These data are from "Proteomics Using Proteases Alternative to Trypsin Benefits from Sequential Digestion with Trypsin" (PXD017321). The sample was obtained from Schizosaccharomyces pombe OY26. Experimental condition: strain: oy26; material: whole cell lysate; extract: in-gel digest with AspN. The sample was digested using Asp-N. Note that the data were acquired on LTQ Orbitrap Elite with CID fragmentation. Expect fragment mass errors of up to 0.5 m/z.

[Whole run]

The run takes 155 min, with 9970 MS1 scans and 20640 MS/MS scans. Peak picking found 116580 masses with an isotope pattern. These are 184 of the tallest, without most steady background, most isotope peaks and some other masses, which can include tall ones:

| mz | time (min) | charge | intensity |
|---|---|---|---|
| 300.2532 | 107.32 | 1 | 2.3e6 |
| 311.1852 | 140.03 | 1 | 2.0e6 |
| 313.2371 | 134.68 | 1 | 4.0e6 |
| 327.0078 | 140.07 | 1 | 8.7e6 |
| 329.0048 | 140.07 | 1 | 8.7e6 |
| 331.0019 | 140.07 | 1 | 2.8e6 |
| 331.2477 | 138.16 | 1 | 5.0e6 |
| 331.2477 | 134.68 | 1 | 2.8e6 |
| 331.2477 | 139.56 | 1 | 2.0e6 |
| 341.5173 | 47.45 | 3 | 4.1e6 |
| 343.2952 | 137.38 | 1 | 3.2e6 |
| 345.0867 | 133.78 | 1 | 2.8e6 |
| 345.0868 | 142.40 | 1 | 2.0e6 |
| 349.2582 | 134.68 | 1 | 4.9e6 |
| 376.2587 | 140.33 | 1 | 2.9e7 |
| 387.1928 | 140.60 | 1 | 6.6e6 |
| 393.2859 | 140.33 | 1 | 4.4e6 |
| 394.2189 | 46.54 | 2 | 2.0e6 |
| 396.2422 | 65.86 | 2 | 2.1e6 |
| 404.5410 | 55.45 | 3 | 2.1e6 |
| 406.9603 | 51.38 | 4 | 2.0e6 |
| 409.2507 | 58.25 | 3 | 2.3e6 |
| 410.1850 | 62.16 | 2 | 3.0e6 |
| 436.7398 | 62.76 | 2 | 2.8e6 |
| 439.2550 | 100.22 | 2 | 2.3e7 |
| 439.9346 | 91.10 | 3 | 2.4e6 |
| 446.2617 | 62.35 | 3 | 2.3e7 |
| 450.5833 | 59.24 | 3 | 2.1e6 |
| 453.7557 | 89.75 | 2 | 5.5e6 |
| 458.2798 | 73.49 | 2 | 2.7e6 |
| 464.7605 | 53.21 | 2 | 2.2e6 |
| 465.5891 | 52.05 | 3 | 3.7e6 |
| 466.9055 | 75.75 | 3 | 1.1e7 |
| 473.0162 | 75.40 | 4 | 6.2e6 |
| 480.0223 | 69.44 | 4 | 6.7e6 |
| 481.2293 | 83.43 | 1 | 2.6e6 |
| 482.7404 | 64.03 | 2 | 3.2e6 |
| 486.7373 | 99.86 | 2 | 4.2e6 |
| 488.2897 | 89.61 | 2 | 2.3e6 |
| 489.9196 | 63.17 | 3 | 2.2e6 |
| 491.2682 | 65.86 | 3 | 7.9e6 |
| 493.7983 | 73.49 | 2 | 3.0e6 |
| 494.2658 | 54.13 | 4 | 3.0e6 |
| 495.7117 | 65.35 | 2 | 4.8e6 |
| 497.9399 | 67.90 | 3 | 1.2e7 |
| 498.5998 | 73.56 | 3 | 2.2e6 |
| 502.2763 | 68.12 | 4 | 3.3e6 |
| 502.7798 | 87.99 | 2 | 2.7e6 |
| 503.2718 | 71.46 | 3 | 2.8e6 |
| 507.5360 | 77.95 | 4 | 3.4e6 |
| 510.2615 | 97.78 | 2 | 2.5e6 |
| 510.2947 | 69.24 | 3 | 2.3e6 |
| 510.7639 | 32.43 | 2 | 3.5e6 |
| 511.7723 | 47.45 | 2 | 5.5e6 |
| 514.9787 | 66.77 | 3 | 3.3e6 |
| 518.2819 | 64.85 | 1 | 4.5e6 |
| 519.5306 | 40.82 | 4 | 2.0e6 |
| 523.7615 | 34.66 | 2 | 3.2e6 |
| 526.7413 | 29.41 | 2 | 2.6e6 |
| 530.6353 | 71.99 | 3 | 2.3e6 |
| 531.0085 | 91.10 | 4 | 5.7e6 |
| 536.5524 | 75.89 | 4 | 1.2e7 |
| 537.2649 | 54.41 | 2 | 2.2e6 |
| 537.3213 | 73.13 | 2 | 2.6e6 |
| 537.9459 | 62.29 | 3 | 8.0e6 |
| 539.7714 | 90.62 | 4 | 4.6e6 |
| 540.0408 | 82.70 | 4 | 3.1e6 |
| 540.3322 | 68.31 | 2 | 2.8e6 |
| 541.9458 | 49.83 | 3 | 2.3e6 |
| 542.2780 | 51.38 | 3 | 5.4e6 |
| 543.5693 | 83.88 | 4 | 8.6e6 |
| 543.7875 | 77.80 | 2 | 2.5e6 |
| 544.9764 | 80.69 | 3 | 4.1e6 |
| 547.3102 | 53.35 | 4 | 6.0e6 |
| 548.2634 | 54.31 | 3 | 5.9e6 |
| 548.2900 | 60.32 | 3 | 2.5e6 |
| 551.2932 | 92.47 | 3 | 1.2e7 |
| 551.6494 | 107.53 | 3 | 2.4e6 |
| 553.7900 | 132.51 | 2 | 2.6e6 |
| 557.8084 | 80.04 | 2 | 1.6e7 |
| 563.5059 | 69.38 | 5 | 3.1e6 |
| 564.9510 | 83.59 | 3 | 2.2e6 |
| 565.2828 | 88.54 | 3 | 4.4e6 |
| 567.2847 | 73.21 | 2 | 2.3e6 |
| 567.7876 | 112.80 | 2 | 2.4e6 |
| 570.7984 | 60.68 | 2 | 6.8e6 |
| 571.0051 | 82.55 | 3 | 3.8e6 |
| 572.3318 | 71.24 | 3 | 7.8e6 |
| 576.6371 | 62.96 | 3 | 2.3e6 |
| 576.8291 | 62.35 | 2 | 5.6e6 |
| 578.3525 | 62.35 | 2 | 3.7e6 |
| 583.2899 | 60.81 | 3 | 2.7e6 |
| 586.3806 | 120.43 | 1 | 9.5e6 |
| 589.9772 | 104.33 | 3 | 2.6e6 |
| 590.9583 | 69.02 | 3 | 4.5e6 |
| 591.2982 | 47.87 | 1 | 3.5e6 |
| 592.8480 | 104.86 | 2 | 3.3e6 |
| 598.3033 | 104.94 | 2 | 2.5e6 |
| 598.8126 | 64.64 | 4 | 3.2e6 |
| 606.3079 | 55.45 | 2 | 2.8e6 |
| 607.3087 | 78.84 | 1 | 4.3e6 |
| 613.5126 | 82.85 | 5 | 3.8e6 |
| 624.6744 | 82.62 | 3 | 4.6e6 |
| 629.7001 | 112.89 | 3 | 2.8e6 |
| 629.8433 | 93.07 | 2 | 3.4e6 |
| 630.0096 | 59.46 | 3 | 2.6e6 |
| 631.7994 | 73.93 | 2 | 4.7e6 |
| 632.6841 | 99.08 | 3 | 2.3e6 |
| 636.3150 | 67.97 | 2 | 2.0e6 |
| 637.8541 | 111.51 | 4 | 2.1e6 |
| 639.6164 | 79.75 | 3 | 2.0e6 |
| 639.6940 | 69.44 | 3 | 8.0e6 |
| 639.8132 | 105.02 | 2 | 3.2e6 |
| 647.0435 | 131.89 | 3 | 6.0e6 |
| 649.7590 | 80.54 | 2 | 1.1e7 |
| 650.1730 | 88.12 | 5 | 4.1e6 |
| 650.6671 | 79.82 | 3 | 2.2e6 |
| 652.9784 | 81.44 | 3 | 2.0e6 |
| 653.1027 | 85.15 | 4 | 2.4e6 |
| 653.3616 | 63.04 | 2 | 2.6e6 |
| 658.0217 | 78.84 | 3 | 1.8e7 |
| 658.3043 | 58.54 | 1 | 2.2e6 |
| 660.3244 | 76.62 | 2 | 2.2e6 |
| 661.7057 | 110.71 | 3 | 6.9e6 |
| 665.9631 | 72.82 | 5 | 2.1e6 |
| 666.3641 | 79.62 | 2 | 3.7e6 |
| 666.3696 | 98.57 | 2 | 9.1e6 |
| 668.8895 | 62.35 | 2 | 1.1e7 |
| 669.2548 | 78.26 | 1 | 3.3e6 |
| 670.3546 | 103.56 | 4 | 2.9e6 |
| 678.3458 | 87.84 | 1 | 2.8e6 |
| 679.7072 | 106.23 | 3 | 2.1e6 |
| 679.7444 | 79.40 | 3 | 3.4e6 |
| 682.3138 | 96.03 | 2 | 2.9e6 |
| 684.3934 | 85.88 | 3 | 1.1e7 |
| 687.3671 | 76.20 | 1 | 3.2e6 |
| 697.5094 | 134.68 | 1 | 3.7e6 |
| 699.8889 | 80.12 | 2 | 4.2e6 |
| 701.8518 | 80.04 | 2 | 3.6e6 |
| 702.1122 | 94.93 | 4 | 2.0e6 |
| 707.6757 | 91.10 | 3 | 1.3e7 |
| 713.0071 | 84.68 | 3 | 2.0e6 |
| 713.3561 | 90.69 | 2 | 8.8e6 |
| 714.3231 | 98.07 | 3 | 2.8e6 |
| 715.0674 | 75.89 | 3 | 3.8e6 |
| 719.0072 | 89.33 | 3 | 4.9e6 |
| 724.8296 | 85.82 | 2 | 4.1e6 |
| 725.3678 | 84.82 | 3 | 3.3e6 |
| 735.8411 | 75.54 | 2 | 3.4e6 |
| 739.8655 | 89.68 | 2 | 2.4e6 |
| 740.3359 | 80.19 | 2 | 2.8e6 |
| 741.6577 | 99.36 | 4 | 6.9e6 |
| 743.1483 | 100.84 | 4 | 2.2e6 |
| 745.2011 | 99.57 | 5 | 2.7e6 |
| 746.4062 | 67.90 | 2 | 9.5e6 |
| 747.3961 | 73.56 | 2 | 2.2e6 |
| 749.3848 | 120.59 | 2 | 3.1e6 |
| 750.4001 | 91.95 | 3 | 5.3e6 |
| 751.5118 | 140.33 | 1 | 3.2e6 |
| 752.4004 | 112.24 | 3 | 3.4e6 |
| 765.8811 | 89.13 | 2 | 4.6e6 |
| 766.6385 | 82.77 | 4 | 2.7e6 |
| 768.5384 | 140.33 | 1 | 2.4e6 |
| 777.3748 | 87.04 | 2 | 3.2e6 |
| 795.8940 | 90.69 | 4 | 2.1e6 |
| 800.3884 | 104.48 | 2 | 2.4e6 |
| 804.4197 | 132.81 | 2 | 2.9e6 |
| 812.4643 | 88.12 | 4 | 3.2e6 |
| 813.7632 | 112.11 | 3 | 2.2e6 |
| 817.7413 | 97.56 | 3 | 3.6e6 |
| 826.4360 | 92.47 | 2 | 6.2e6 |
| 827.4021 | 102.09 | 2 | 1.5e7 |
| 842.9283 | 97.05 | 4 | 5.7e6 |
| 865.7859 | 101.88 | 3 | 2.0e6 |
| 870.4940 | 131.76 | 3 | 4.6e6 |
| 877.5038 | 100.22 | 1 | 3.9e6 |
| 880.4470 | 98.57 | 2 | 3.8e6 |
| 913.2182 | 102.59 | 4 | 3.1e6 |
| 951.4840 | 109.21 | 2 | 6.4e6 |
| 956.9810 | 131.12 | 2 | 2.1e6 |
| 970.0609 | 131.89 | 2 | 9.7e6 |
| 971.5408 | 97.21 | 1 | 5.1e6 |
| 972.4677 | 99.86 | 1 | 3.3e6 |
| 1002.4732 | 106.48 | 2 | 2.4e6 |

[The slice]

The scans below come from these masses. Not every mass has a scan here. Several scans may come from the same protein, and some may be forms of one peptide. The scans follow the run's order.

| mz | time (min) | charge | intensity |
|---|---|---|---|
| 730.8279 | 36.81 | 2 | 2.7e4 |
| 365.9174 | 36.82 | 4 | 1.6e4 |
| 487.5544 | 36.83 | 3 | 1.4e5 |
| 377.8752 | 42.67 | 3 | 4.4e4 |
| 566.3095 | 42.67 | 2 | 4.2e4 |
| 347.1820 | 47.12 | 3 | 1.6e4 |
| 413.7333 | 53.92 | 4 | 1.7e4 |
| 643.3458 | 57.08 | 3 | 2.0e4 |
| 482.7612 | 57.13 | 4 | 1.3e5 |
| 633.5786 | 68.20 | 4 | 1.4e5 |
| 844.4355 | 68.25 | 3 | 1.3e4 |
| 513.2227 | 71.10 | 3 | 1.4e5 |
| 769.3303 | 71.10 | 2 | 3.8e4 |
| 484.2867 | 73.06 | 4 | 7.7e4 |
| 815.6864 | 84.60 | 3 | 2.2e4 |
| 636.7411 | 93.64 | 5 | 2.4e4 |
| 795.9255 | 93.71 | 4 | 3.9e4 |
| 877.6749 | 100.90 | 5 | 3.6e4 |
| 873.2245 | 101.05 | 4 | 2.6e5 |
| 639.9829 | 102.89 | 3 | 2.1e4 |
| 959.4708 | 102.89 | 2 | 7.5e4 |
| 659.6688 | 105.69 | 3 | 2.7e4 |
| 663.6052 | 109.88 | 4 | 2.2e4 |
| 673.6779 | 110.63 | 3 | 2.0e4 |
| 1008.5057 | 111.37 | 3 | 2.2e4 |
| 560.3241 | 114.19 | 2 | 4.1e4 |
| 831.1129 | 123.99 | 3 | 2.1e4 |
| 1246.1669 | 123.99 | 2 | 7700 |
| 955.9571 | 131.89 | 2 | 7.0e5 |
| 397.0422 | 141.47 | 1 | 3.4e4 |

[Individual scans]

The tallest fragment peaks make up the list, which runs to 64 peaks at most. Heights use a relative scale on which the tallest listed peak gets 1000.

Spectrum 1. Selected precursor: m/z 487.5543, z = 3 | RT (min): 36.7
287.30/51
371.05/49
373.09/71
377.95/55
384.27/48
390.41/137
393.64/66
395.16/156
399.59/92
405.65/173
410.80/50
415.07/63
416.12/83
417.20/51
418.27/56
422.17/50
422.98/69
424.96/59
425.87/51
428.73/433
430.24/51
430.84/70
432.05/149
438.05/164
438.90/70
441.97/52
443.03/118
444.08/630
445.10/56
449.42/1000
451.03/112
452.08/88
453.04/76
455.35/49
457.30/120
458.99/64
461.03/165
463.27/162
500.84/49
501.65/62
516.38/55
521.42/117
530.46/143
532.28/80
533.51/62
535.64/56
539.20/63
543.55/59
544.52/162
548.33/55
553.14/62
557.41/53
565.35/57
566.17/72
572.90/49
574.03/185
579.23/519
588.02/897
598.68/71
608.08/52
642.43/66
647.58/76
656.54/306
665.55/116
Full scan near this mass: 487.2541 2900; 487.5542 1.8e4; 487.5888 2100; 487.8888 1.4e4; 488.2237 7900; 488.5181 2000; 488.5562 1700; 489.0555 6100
Call: DGRRC(cam)GNAISSHM (90%)
Matched peaks: 438.05 = b12+++; 444.08 = b8++; 449.42 = y12+++; 457.30 = a4; 461.03 = y4; 544.52 = b10++; 588.02 = b11++; 656.54 = b12++

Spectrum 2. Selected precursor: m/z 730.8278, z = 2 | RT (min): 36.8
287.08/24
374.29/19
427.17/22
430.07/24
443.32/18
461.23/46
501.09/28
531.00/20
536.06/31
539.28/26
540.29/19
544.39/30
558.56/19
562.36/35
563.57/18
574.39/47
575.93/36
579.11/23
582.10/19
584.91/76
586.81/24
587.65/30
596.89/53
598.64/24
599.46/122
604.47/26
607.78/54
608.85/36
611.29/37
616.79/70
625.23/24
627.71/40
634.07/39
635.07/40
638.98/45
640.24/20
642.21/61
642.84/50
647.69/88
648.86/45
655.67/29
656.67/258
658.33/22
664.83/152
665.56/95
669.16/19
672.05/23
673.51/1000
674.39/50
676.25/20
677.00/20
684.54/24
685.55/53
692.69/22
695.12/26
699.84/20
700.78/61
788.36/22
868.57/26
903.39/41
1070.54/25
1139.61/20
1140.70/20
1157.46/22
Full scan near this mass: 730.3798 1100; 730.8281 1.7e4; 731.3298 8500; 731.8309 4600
Call: DGRRC(cam)GNAISSHM (99%)
Matched peaks: 287.08 = y2; 461.23 = y4; 574.39 = y5; 647.69 = b12-H2O++ or b12-NH3++; 656.67 = b12++; 673.51 = y12++; 1070.54 = b10-NH3; 1157.46 = b11-NH3

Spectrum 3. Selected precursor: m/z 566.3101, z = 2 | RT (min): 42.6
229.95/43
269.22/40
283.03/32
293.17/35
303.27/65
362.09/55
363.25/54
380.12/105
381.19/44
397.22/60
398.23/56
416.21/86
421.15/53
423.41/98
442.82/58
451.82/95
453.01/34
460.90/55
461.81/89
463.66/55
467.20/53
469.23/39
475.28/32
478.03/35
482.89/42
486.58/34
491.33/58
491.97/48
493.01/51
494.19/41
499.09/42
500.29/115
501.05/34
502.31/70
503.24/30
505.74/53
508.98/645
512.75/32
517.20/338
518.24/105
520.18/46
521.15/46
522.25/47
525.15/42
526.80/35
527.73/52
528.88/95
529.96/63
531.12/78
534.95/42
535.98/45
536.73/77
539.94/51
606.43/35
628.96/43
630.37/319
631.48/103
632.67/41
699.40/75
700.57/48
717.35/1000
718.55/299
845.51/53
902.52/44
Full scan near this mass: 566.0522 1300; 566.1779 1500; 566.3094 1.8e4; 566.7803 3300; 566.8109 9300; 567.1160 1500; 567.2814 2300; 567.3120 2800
Call: DNGKSITLARG (99%)
Matched peaks: 229.95 = b2; 303.27 = y3; 397.22 = b4-H2O; 416.21 = y4; 423.41 = y8++; 451.82 = y9++; 502.31 = b5; 503.24 = b5 M+1; 508.98 = y10++; 517.20 = y5; 518.24 = y5 M+1; 528.88 = b10++; 630.37 = y6; 631.48 = y6 M+1; 717.35 = y7; 718.55 = y7 M+1; 845.51 = y8; 902.52 = y9

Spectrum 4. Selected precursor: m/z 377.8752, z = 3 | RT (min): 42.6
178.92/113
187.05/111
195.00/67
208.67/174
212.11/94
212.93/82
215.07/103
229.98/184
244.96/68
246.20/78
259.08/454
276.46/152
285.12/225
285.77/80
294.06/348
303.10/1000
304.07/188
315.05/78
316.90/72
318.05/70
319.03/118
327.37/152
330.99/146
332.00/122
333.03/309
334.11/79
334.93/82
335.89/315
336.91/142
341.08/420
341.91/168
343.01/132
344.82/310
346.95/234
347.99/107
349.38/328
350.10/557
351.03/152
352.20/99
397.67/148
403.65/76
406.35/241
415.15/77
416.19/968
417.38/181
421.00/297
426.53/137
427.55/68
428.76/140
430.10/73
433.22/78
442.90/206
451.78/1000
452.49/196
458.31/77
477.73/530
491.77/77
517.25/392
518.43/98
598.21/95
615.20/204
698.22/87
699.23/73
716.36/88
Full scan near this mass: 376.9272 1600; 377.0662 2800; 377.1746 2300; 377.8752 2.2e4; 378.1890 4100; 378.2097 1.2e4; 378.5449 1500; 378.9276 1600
Same neutral mass as scan 3, at another charge and at about the same time. Recurring here: that scan's b2, y3, y4, y5 and y9++.
Call: DNGKSITLARG (99%)
Matched peaks: 215.07 = y2-NH3; 229.98 = b2; 259.08 = a3 or y5++; 285.12 = y3-H2O; 303.10 = y3; 406.35 = b8-H2O++; 416.19 = y4; 417.38 = y4 M+1; 451.78 = y9++; 517.25 = y5; 518.43 = y5 M+1; 615.20 = b6; 716.36 = b7

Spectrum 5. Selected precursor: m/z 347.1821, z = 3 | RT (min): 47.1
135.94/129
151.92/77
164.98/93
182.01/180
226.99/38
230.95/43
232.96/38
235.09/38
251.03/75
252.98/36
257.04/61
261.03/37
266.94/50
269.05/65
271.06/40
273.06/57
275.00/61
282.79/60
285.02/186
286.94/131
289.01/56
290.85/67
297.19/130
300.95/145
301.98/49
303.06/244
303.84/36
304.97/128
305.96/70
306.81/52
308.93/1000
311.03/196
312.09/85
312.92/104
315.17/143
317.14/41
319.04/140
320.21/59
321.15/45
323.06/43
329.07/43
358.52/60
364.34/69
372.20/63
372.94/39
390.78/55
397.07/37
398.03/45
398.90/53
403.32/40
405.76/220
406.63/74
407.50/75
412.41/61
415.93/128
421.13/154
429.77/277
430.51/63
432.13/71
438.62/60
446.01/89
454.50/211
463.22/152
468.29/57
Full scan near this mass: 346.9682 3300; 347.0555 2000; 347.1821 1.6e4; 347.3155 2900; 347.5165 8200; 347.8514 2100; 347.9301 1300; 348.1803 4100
Call: DNKLHIHY (99%)
Matched peaks: 135.94 = imm(Y); 182.01 = y1; 285.02 = y4++; 304.97 = b5++; 308.93 = y7+++; 319.04 = y2; 405.76 = y6++; 429.77 = b7++; 432.13 = y3

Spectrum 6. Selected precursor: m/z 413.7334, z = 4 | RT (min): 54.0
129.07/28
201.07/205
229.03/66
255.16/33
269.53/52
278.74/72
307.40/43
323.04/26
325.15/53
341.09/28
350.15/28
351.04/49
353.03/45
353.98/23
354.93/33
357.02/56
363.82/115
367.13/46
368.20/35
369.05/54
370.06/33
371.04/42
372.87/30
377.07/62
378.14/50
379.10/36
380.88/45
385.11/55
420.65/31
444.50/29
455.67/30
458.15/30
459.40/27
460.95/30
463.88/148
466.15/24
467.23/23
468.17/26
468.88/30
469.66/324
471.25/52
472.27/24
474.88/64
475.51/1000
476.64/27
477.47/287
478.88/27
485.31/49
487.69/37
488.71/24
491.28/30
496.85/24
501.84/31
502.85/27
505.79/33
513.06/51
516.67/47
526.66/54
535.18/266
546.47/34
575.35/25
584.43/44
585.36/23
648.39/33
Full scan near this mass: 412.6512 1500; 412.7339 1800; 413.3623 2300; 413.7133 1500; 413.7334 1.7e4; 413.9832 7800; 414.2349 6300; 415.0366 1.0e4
Call: DIKQVDNLLHNKSK (99%)
Matched peaks: 201.07 = a2; 229.03 = b2; 363.82 = y6++; 463.88 = b8++; 475.51 = y12+++; 477.47 = y8++; 535.18 = y9++

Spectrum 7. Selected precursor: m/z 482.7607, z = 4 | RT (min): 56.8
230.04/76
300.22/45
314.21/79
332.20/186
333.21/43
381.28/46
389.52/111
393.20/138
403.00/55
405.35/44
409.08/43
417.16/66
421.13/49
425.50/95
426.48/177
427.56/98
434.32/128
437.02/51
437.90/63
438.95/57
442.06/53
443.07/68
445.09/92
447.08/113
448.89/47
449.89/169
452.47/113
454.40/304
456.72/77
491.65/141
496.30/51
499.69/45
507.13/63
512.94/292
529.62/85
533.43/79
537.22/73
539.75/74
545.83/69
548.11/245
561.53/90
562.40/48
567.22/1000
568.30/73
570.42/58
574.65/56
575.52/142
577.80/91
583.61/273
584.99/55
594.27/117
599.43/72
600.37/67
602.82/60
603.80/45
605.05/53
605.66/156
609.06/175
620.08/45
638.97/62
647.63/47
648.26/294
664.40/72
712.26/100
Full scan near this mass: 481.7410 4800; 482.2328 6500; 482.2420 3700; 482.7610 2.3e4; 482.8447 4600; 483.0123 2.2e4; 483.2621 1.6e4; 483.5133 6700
Call: DNYIKEAIKYQKSRTA (99%)
Matched peaks: 230.04 = b2; 389.52 = y10+++; 393.20 = b3; 434.32 = y4; 491.65 = y8++; 512.94 = y13+++; 548.11 = y9++; 567.22 = y14+++; 583.61 = y10++; 648.26 = y11++; 712.26 = y12++

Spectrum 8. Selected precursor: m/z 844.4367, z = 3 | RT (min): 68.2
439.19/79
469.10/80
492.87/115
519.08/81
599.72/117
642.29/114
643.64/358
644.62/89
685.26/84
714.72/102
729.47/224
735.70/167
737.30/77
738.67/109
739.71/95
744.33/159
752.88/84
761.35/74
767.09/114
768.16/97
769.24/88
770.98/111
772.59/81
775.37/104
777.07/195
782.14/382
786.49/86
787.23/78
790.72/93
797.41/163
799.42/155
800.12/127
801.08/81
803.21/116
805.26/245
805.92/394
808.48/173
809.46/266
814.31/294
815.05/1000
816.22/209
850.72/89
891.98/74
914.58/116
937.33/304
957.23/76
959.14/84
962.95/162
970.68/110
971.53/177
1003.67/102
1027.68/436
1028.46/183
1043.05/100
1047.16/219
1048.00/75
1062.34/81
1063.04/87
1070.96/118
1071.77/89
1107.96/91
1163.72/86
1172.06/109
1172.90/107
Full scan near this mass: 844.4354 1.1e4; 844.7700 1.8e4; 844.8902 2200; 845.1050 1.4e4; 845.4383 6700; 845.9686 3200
Call: DSVHGGRVKVYSPSTEKLIC(cam)EVA (99%)
Matched peaks: 439.19 = b4; 643.64 = b12++; 735.70 = b14++; 782.14 = b21+++; 808.48 = b8; 815.05 = b22+++; 850.72 = b16++; 914.58 = b17++; 1027.68 = b19++; 1047.16 = y19++; 1172.06 = b21++

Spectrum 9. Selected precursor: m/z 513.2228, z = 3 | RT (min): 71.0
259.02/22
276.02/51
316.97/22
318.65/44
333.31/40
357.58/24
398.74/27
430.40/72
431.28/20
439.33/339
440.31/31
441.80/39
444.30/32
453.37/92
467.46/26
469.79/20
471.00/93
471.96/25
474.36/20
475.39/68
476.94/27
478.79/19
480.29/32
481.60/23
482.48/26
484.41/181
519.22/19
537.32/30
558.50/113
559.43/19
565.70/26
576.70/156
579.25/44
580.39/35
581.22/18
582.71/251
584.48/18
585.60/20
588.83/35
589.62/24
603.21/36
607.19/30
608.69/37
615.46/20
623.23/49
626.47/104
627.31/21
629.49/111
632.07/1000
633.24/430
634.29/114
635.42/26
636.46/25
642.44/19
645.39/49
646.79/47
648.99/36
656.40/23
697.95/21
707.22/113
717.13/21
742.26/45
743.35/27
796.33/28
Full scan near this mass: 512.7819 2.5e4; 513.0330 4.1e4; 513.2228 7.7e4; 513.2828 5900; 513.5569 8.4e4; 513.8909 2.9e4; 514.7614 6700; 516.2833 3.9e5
Call: DC(cam)FRYYGGWADK (99%)
Matched peaks: 276.02 = b2; 398.74 = y7++; 453.37 = b6++; 480.29 = y8++; 519.22 = y4; 558.50 = y9++; 579.25 = b4; 603.21 = b9++; 632.07 = y10++; 742.26 = b5; 743.35 = b5 M+1; 796.33 = y7

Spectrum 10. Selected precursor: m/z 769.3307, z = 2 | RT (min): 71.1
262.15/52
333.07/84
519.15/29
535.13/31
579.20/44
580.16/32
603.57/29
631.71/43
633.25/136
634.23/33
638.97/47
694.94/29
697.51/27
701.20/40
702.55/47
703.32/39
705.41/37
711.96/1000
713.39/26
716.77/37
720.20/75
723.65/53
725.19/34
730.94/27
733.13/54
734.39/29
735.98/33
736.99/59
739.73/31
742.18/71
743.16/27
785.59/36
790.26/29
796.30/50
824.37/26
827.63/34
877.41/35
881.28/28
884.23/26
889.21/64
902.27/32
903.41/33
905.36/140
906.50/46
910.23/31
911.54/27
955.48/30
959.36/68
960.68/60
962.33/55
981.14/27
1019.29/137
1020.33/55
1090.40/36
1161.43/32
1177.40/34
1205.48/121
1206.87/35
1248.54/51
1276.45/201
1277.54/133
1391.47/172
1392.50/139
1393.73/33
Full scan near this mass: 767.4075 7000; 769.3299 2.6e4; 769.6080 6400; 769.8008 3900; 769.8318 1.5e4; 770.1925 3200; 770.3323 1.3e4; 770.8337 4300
Same neutral mass as scan 9, in a different charge state and at about the same time. The peaks in common include that scan's b4, b5, y4, y7 and y10++.
Call: DC(cam)FRYYGGWADK (99%)
Matched peaks: 262.15 = y2; 333.07 = y3; 519.15 = y4; 579.20 = b4; 631.71 = y10++; 633.25 = y6; 634.23 = y6 M+1; 711.96 = y11++; 725.19 = b5-NH3; 742.18 = b5; 743.16 = b5 M+1; 796.30 = y7; 905.36 = b6; 906.50 = b6 M+1; 959.36 = y8; 962.33 = b7; 1019.29 = b8; 1020.33 = b8 M+1; 1177.40 = a9; 1205.48 = b9; 1276.45 = b10; 1277.54 = b10 M+1; 1391.47 = b11; 1392.50 = b11 M+1

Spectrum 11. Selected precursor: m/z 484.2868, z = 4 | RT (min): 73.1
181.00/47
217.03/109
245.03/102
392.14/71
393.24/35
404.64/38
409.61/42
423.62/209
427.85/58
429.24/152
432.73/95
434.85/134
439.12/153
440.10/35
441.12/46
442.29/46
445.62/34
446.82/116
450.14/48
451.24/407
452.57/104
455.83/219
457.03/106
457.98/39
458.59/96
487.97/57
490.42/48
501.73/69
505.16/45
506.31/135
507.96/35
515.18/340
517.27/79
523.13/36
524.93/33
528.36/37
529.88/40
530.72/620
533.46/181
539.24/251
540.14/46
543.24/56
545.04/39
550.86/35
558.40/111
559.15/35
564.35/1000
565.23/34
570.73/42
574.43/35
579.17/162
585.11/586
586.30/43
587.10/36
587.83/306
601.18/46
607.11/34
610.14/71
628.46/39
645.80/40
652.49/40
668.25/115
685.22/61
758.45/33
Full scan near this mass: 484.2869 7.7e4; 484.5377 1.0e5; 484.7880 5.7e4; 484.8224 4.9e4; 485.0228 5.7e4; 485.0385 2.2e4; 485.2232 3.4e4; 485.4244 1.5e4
Call: DEFIKRMVAKAKTLKVG (99%)
Matched peaks: 217.03 = a2; 245.03 = b2; 392.14 = b3; 434.85 = y12+++; 458.59 = y9++; 505.16 = b4; 507.96 = y10++; 515.18 = y14+++; 517.27 = y5; 564.35 = y15+++; 587.83 = b15+++

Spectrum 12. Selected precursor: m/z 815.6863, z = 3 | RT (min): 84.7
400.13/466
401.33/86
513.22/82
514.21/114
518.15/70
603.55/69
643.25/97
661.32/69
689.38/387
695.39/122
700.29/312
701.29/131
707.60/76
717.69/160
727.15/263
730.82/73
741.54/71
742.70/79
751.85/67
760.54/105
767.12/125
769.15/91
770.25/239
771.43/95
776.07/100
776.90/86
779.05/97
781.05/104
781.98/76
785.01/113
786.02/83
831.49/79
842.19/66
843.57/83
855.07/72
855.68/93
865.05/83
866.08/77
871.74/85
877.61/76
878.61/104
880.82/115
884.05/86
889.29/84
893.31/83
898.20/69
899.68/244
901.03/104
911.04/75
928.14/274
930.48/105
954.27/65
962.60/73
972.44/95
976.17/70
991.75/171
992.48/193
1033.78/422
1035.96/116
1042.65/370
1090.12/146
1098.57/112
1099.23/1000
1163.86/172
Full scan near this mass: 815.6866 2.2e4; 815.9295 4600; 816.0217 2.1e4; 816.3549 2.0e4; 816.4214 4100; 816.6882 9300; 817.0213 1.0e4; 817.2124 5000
Call: DC(cam)FRYYGGWADKDYGQTIET (99%)
Matched peaks: 760.54 = b12++; 899.68 = b14++; 928.14 = b15++; 962.60 = b7; 1042.65 = b17++; 1090.12 = b18-H2O++; 1099.23 = b18++; 1163.86 = b19++

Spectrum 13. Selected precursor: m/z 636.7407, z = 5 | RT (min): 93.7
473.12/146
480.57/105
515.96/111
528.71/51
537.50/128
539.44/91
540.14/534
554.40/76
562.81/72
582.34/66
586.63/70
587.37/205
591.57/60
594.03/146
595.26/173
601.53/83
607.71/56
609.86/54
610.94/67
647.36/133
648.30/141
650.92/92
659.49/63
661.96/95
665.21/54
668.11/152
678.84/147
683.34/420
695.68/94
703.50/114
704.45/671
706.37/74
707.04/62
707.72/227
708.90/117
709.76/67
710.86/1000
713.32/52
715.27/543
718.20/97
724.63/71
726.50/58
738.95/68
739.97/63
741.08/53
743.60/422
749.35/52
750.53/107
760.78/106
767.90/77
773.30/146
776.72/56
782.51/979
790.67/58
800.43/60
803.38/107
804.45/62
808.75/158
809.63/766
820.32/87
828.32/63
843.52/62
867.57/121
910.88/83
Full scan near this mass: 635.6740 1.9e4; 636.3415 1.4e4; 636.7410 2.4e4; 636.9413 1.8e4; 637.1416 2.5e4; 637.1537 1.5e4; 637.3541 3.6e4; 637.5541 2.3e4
Call: DPSYKQQILIFTQPLIGNYGVPDC(cam)KKR with an M+1 precursor (85%)
Matched peaks: 537.50 = b9++; 594.03 = b10++; 706.37 = y5; 760.78 = y13++; 803.38 = y6; 804.45 = y6 M+1

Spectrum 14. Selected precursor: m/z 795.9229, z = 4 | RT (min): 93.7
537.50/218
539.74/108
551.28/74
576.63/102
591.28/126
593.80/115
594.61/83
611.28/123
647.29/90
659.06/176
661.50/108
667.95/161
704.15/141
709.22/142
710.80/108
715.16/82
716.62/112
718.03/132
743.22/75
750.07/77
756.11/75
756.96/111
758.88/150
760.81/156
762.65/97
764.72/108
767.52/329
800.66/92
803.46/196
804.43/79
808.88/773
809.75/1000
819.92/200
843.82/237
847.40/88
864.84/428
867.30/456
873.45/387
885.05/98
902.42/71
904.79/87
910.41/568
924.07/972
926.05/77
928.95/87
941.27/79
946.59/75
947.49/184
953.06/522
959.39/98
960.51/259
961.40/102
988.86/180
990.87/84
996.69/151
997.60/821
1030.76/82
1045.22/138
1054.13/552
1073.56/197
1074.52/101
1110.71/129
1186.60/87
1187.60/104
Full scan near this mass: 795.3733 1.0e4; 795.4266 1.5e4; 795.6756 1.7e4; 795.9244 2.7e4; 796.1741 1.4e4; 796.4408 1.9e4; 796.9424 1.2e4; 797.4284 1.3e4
Call: DPSYKQQILIFTQ(deam)PLIGNYGVPDC(cam)KKR with an M+1 precursor (60%) or DPSYKQQILIFTQPLIGN(deam)YGVPDC(cam)KKR with an M+1 precursor (30%)
Matched peaks (top candidate): 537.50 = b9++; 591.28 = y4 or b5; 593.80 = b10++; 718.03 = b12++; 760.81 = y13++; 803.46 = y6; 804.43 = y6 M+1; 808.88 = y14++; 847.40 = b7; 873.45 = y15++; 902.42 = y7; 924.07 = y16++; 959.39 = y8; 960.51 = b8; 961.40 = b8 M+1; 997.60 = y17++; 1054.13 = y18++; 1073.56 = b9; 1074.52 = b9 M+1; 1110.71 = y19++; 1186.60 = b10

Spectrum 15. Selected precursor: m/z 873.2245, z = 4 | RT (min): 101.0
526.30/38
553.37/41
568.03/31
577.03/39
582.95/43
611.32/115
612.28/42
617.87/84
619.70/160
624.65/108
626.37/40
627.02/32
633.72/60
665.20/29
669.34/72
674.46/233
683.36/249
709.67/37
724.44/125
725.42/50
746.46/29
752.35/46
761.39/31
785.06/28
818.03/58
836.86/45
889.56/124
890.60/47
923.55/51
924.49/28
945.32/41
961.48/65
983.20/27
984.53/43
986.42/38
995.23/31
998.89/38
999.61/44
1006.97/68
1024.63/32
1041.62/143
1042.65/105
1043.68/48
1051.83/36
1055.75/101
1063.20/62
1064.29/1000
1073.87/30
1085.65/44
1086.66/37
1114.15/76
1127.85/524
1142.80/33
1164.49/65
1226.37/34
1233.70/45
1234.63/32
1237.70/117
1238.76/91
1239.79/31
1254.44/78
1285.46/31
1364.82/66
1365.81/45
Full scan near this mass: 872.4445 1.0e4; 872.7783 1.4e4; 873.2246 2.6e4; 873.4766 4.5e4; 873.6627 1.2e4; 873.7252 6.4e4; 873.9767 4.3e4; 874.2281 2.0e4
Call: (ac)-STKLVDHVEITVPTGKTYIQPVGLFINNQHV (90%)
Matched peaks: 553.37 = b5-H2O; 611.32 = y5; 612.28 = y5 M+1; 619.70 = y11++; 624.65 = y16+++ or b11-H2O++; 669.34 = b6-NH3; 683.36 = y12++ or b12++; 724.44 = y6; 725.42 = y6 M+1; 984.53 = y8; 1041.62 = y9; 1042.65 = y9 M+1; 1063.20 = b19++; 1237.70 = y11; 1238.76 = y11 M+1; 1364.82 = b12

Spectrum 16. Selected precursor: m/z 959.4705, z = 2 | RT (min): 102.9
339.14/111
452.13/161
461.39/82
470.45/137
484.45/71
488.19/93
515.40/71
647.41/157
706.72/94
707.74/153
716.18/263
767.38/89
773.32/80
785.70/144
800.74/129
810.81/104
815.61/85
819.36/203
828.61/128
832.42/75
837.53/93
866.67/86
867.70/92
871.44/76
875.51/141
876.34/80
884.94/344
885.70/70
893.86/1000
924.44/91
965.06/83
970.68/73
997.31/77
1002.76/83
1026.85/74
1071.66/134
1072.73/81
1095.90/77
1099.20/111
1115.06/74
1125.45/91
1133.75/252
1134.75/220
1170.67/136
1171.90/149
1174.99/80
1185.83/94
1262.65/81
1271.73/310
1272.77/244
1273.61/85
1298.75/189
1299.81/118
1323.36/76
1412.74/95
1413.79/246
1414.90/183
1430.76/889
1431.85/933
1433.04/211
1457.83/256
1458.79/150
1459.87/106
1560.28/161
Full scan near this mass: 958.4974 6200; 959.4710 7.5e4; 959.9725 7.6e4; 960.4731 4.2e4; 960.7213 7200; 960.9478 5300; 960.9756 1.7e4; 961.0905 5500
Call: DASTLPAEWKATWTNLN (99%)
Matched peaks: 461.39 = y4; 470.45 = b5-H2O; 488.19 = b5; 647.41 = y5; 716.18 = y12++; 767.38 = b8-H2O; 819.36 = y7; 866.67 = y15++; 893.86 = b16++; 1071.66 = a10; 1133.75 = y9; 1134.75 = y9 M+1; 1170.67 = b11; 1262.65 = y10; 1271.73 = b12; 1272.77 = b12 M+1; 1412.74 = y12-H2O; 1413.79 = y12-NH3; 1414.90 = y12-NH3 M+1; 1430.76 = y12; 1431.85 = y12 M+1; 1457.83 = b13; 1458.79 = b13 M+1

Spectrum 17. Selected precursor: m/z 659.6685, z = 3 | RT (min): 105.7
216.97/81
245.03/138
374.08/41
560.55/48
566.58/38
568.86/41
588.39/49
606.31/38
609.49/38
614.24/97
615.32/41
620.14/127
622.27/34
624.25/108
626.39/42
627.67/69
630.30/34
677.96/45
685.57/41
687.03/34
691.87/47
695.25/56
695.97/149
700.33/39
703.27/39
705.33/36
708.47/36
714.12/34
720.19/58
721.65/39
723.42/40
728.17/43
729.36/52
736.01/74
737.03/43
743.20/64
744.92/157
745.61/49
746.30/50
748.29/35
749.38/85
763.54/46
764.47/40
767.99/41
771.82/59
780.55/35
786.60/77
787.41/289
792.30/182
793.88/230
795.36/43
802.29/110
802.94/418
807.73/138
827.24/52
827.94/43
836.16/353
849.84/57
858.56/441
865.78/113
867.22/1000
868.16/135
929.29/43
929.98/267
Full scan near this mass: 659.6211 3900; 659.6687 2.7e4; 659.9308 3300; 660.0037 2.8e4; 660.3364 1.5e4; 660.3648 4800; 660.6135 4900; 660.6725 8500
Call: DEEDVDIAVKVARAAFQT (99%)
Matched peaks: 216.97 = a2; 245.03 = b2; 374.08 = b3; 620.14 = b17+++; 703.27 = b6; 744.92 = y14++; 792.30 = b15++; 793.88 = y15-NH3++ or y15-H2O++; 802.94 = y15++; 865.78 = b16++; 867.22 = y16++

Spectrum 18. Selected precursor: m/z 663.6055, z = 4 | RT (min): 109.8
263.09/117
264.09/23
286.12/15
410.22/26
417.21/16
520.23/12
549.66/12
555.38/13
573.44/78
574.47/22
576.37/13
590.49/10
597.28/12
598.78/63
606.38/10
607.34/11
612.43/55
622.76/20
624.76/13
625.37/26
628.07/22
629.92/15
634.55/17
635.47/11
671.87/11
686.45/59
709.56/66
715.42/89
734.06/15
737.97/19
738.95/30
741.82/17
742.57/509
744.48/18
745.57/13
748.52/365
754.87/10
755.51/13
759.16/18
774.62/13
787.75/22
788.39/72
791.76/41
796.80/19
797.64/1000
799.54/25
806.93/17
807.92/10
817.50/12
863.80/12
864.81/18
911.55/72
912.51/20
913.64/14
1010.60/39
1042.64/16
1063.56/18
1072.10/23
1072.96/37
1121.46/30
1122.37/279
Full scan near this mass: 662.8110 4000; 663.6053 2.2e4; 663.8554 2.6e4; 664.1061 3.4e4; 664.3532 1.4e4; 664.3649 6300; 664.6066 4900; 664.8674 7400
Call: DC(cam)GVKENILRSLVSRGASVTVFPF (90%)
Matched peaks: 263.09 = y2; 410.22 = y3; 709.56 = y6; 715.42 = b20+++; 748.52 = b21+++; 1072.10 = b20++

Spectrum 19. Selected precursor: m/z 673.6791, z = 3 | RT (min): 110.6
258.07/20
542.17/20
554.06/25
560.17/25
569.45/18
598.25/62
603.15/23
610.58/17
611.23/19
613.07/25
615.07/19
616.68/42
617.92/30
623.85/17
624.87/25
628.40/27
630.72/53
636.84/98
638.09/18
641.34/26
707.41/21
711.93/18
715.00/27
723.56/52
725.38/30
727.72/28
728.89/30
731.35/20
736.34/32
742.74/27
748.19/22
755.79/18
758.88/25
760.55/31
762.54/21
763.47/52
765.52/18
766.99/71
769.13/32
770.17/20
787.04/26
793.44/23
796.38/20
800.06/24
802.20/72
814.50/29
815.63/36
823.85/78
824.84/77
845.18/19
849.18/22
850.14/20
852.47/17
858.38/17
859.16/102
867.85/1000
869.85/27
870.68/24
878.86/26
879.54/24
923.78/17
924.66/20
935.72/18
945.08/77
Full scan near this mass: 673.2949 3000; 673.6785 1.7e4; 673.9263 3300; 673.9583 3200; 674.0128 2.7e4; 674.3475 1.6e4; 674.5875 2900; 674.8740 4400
Call: DGISNSFNTLHKTVLEML (90%)
Matched peaks: 723.56 = y12++; 766.99 = y13++; 867.85 = y15++

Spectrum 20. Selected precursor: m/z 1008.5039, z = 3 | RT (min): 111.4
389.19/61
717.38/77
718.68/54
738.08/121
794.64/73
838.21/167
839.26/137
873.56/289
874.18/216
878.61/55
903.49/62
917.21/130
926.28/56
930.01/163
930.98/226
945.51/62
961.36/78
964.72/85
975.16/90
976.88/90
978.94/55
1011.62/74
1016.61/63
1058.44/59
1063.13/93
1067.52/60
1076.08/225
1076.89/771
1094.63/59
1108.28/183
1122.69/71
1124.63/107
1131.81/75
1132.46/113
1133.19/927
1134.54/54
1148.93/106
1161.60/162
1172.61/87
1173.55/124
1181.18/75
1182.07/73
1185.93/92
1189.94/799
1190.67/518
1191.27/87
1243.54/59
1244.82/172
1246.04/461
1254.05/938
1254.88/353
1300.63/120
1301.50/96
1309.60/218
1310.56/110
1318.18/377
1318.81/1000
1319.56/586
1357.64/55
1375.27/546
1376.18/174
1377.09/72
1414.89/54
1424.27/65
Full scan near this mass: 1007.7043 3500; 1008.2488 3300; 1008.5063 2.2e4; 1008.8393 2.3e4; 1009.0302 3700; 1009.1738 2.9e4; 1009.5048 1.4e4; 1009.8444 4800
Call: DC(cam)IEQNLEYLASIETLDNGKSITLARG (99%)
Matched peaks: 389.19 = b3; 717.38 = y7; 738.08 = y14++; 794.64 = y15++; 838.21 = y16++; 873.56 = y17++ or b7; 917.21 = y25+++; 930.01 = y18++; 1011.62 = y19++; 1016.61 = y10; 1076.08 = y20++; 1131.81 = y11; 1132.46 = y21++; 1189.94 = y22++; 1244.82 = y12 or y23-H2O++; 1254.05 = b22++ or y23++; 1318.18 = y24++

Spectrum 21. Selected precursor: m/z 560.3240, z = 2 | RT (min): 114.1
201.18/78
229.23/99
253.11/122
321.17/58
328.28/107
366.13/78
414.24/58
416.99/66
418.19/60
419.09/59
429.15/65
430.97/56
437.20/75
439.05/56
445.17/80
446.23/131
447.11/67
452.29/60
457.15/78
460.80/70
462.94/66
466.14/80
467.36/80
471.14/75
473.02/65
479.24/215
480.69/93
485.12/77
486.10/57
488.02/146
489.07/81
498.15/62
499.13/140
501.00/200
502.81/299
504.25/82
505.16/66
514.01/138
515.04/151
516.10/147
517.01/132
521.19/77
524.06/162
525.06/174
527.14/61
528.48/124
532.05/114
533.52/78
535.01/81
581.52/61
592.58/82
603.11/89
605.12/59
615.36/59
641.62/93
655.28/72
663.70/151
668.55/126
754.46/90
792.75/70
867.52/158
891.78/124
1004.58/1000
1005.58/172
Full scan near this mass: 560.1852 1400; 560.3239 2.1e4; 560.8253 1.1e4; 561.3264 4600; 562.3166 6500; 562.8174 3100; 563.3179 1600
Call: DIVEALLLHP (95%)
Matched peaks: 201.18 = a2; 229.23 = b2; 253.11 = y2; 328.28 = b3; 366.13 = y3; 457.15 = b4; 479.24 = y4; 502.81 = y9++ or b9++; 528.48 = b5; 592.58 = y5; 641.62 = b6; 663.70 = y6; 754.46 = b7; 792.75 = y7; 867.52 = b8; 891.78 = y8; 1004.58 = y9 or b9

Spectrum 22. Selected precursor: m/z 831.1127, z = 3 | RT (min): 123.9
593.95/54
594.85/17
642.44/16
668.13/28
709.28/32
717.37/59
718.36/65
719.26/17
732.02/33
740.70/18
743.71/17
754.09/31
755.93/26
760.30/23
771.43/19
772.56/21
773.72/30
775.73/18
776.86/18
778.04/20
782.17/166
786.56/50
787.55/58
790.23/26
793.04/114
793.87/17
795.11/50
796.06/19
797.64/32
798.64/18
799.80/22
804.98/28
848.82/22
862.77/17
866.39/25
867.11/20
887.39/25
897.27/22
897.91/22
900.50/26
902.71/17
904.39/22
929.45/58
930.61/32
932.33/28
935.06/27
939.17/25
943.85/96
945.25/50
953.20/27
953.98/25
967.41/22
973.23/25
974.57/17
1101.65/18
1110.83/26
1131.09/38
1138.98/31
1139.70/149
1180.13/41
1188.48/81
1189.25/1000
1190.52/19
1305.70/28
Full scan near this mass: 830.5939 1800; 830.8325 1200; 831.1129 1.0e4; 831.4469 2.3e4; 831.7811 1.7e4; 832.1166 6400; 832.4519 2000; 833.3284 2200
Call: DPSYKQQILIFTQPLIGNYGVP (90%)
Matched peaks: 782.17 = b13++; 929.45 = y9; 930.61 = y9 M+1; 943.85 = b16++; 1110.83 = b19++; 1188.48 = y21++ or b21++; 1305.70 = y12

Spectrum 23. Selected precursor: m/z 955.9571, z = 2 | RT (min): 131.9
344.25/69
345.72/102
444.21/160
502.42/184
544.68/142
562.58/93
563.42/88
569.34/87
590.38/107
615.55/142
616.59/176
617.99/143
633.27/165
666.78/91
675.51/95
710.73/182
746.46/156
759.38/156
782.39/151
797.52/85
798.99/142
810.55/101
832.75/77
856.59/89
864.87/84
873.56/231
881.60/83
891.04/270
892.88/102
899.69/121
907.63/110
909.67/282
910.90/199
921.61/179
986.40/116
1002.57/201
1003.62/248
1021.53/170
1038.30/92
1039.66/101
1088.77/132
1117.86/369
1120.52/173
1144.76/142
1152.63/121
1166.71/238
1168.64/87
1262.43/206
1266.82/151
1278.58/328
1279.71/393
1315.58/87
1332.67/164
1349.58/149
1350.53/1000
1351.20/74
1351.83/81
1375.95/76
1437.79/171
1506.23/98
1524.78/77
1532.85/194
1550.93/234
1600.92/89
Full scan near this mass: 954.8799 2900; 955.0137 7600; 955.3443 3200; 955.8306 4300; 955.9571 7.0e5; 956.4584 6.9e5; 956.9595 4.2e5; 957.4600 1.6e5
Call: DC(cam)IEQNLEYLASIETL (90%)
Matched peaks: 344.25 = y3-H2O; 562.58 = y5; 633.27 = y6; 746.46 = y7; 856.59 = b7-NH3; 873.56 = b7; 909.67 = y8; 1002.57 = b8; 1278.58 = b10; 1332.67 = b11-NH3; 1349.58 = b11; 1375.95 = y12-H2O; 1532.85 = b13-NH3

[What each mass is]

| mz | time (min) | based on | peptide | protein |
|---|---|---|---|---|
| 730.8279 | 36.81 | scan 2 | DGRRC(cam)GNAISSHM | SPAC9E9.09c |
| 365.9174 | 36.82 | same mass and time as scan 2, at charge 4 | DGRRC(cam)GNAISSHM | SPAC9E9.09c |
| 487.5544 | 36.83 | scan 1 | DGRRC(cam)GNAISSHM | SPAC9E9.09c |
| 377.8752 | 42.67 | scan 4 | DNGKSITLARG | SPAC9E9.09c |
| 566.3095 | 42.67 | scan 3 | DNGKSITLARG | SPAC9E9.09c |
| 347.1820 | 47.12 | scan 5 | DNKLHIHY | SPBC2F12.05c |
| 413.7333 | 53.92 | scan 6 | DIKQVDNLLHNKSK | SPBC2F12.05c |
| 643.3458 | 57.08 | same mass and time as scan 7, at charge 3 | DNYIKEAIKYQKSRTA | arg5 |
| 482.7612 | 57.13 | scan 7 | DNYIKEAIKYQKSRTA | arg5 |
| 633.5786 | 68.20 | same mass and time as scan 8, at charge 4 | DSVHGGRVKVYSPSTEKLIC(cam)EVA | SPAC9E9.09c |
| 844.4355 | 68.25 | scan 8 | DSVHGGRVKVYSPSTEKLIC(cam)EVA | SPAC9E9.09c |
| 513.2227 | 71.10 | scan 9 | DC(cam)FRYYGGWADK | SPAC9E9.09c |
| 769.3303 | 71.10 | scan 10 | DC(cam)FRYYGGWADK | SPAC9E9.09c |
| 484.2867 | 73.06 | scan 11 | DEFIKRMVAKAKTLKVG | SPAC9E9.09c |
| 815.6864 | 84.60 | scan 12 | DC(cam)FRYYGGWADKDYGQTIET | SPAC9E9.09c |
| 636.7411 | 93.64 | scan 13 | DPSYKQQILIFTQPLIGNYGVPDC(cam)KKR with an M+1 precursor | arg5 |
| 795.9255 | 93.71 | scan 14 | DPSYKQQILIFTQ(deam)PLIGNYGVPDC(cam)KKR with an M+1 precursor (uncertain) | arg5 |
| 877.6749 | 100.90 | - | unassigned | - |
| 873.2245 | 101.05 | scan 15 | (ac)-STKLVDHVEITVPTGKTYIQPVGLFINNQHV | SPAC9E9.09c |
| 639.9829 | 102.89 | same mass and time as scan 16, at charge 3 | DASTLPAEWKATWTNLN | arg5 |
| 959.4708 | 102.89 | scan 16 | DASTLPAEWKATWTNLN | arg5 |
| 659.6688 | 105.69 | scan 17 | DEEDVDIAVKVARAAFQT | SPAC9E9.09c |
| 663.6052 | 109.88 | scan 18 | DC(cam)GVKENILRSLVSRGASVTVFPF | arg5 |
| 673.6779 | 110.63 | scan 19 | DGISNSFNTLHKTVLEML | SPBC2F12.05c |
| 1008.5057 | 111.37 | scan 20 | DC(cam)IEQNLEYLASIETLDNGKSITLARG | SPAC9E9.09c |
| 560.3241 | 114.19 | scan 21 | DIVEALLLHP | SPBC2F12.05c |
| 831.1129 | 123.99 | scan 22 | DPSYKQQILIFTQPLIGNYGVP | arg5 |
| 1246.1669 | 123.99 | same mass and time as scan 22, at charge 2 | DPSYKQQILIFTQPLIGNYGVP | arg5 |
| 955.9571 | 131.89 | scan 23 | DC(cam)IEQNLEYLASIETL | SPAC9E9.09c |
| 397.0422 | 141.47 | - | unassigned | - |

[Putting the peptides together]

- Scans 1, 2, 3, 4, 8, 9, 10, 11, 12, 15, 17, 20 and 23: 10 peptides of Putative aldehyde dehydrogenase-like protein C9E9.09c (SPAC9E9.09c, O14293). These scans cover residues 2-55, 58-75, 96-122, 129-148, 226-238 and 318-334 of its 503 residues.
- Scans 5, 6, 19 and 21: 4 peptides of Oxysterol-binding protein homolog C2F12.05c (SPBC2F12.05c, O14340). These scans cover residues 39-52, 103-112, 445-462 and 533-540 of its 1310 residues.
- Scans 7, 13, 14, 16, 18 and 22: 5 peptides of Carbamoyl phosphate synthase arginine-specific small chain (arg5, O60060). These scans cover residues 86-112, 230-253, 349-365 and 400-415 of its 415 residues.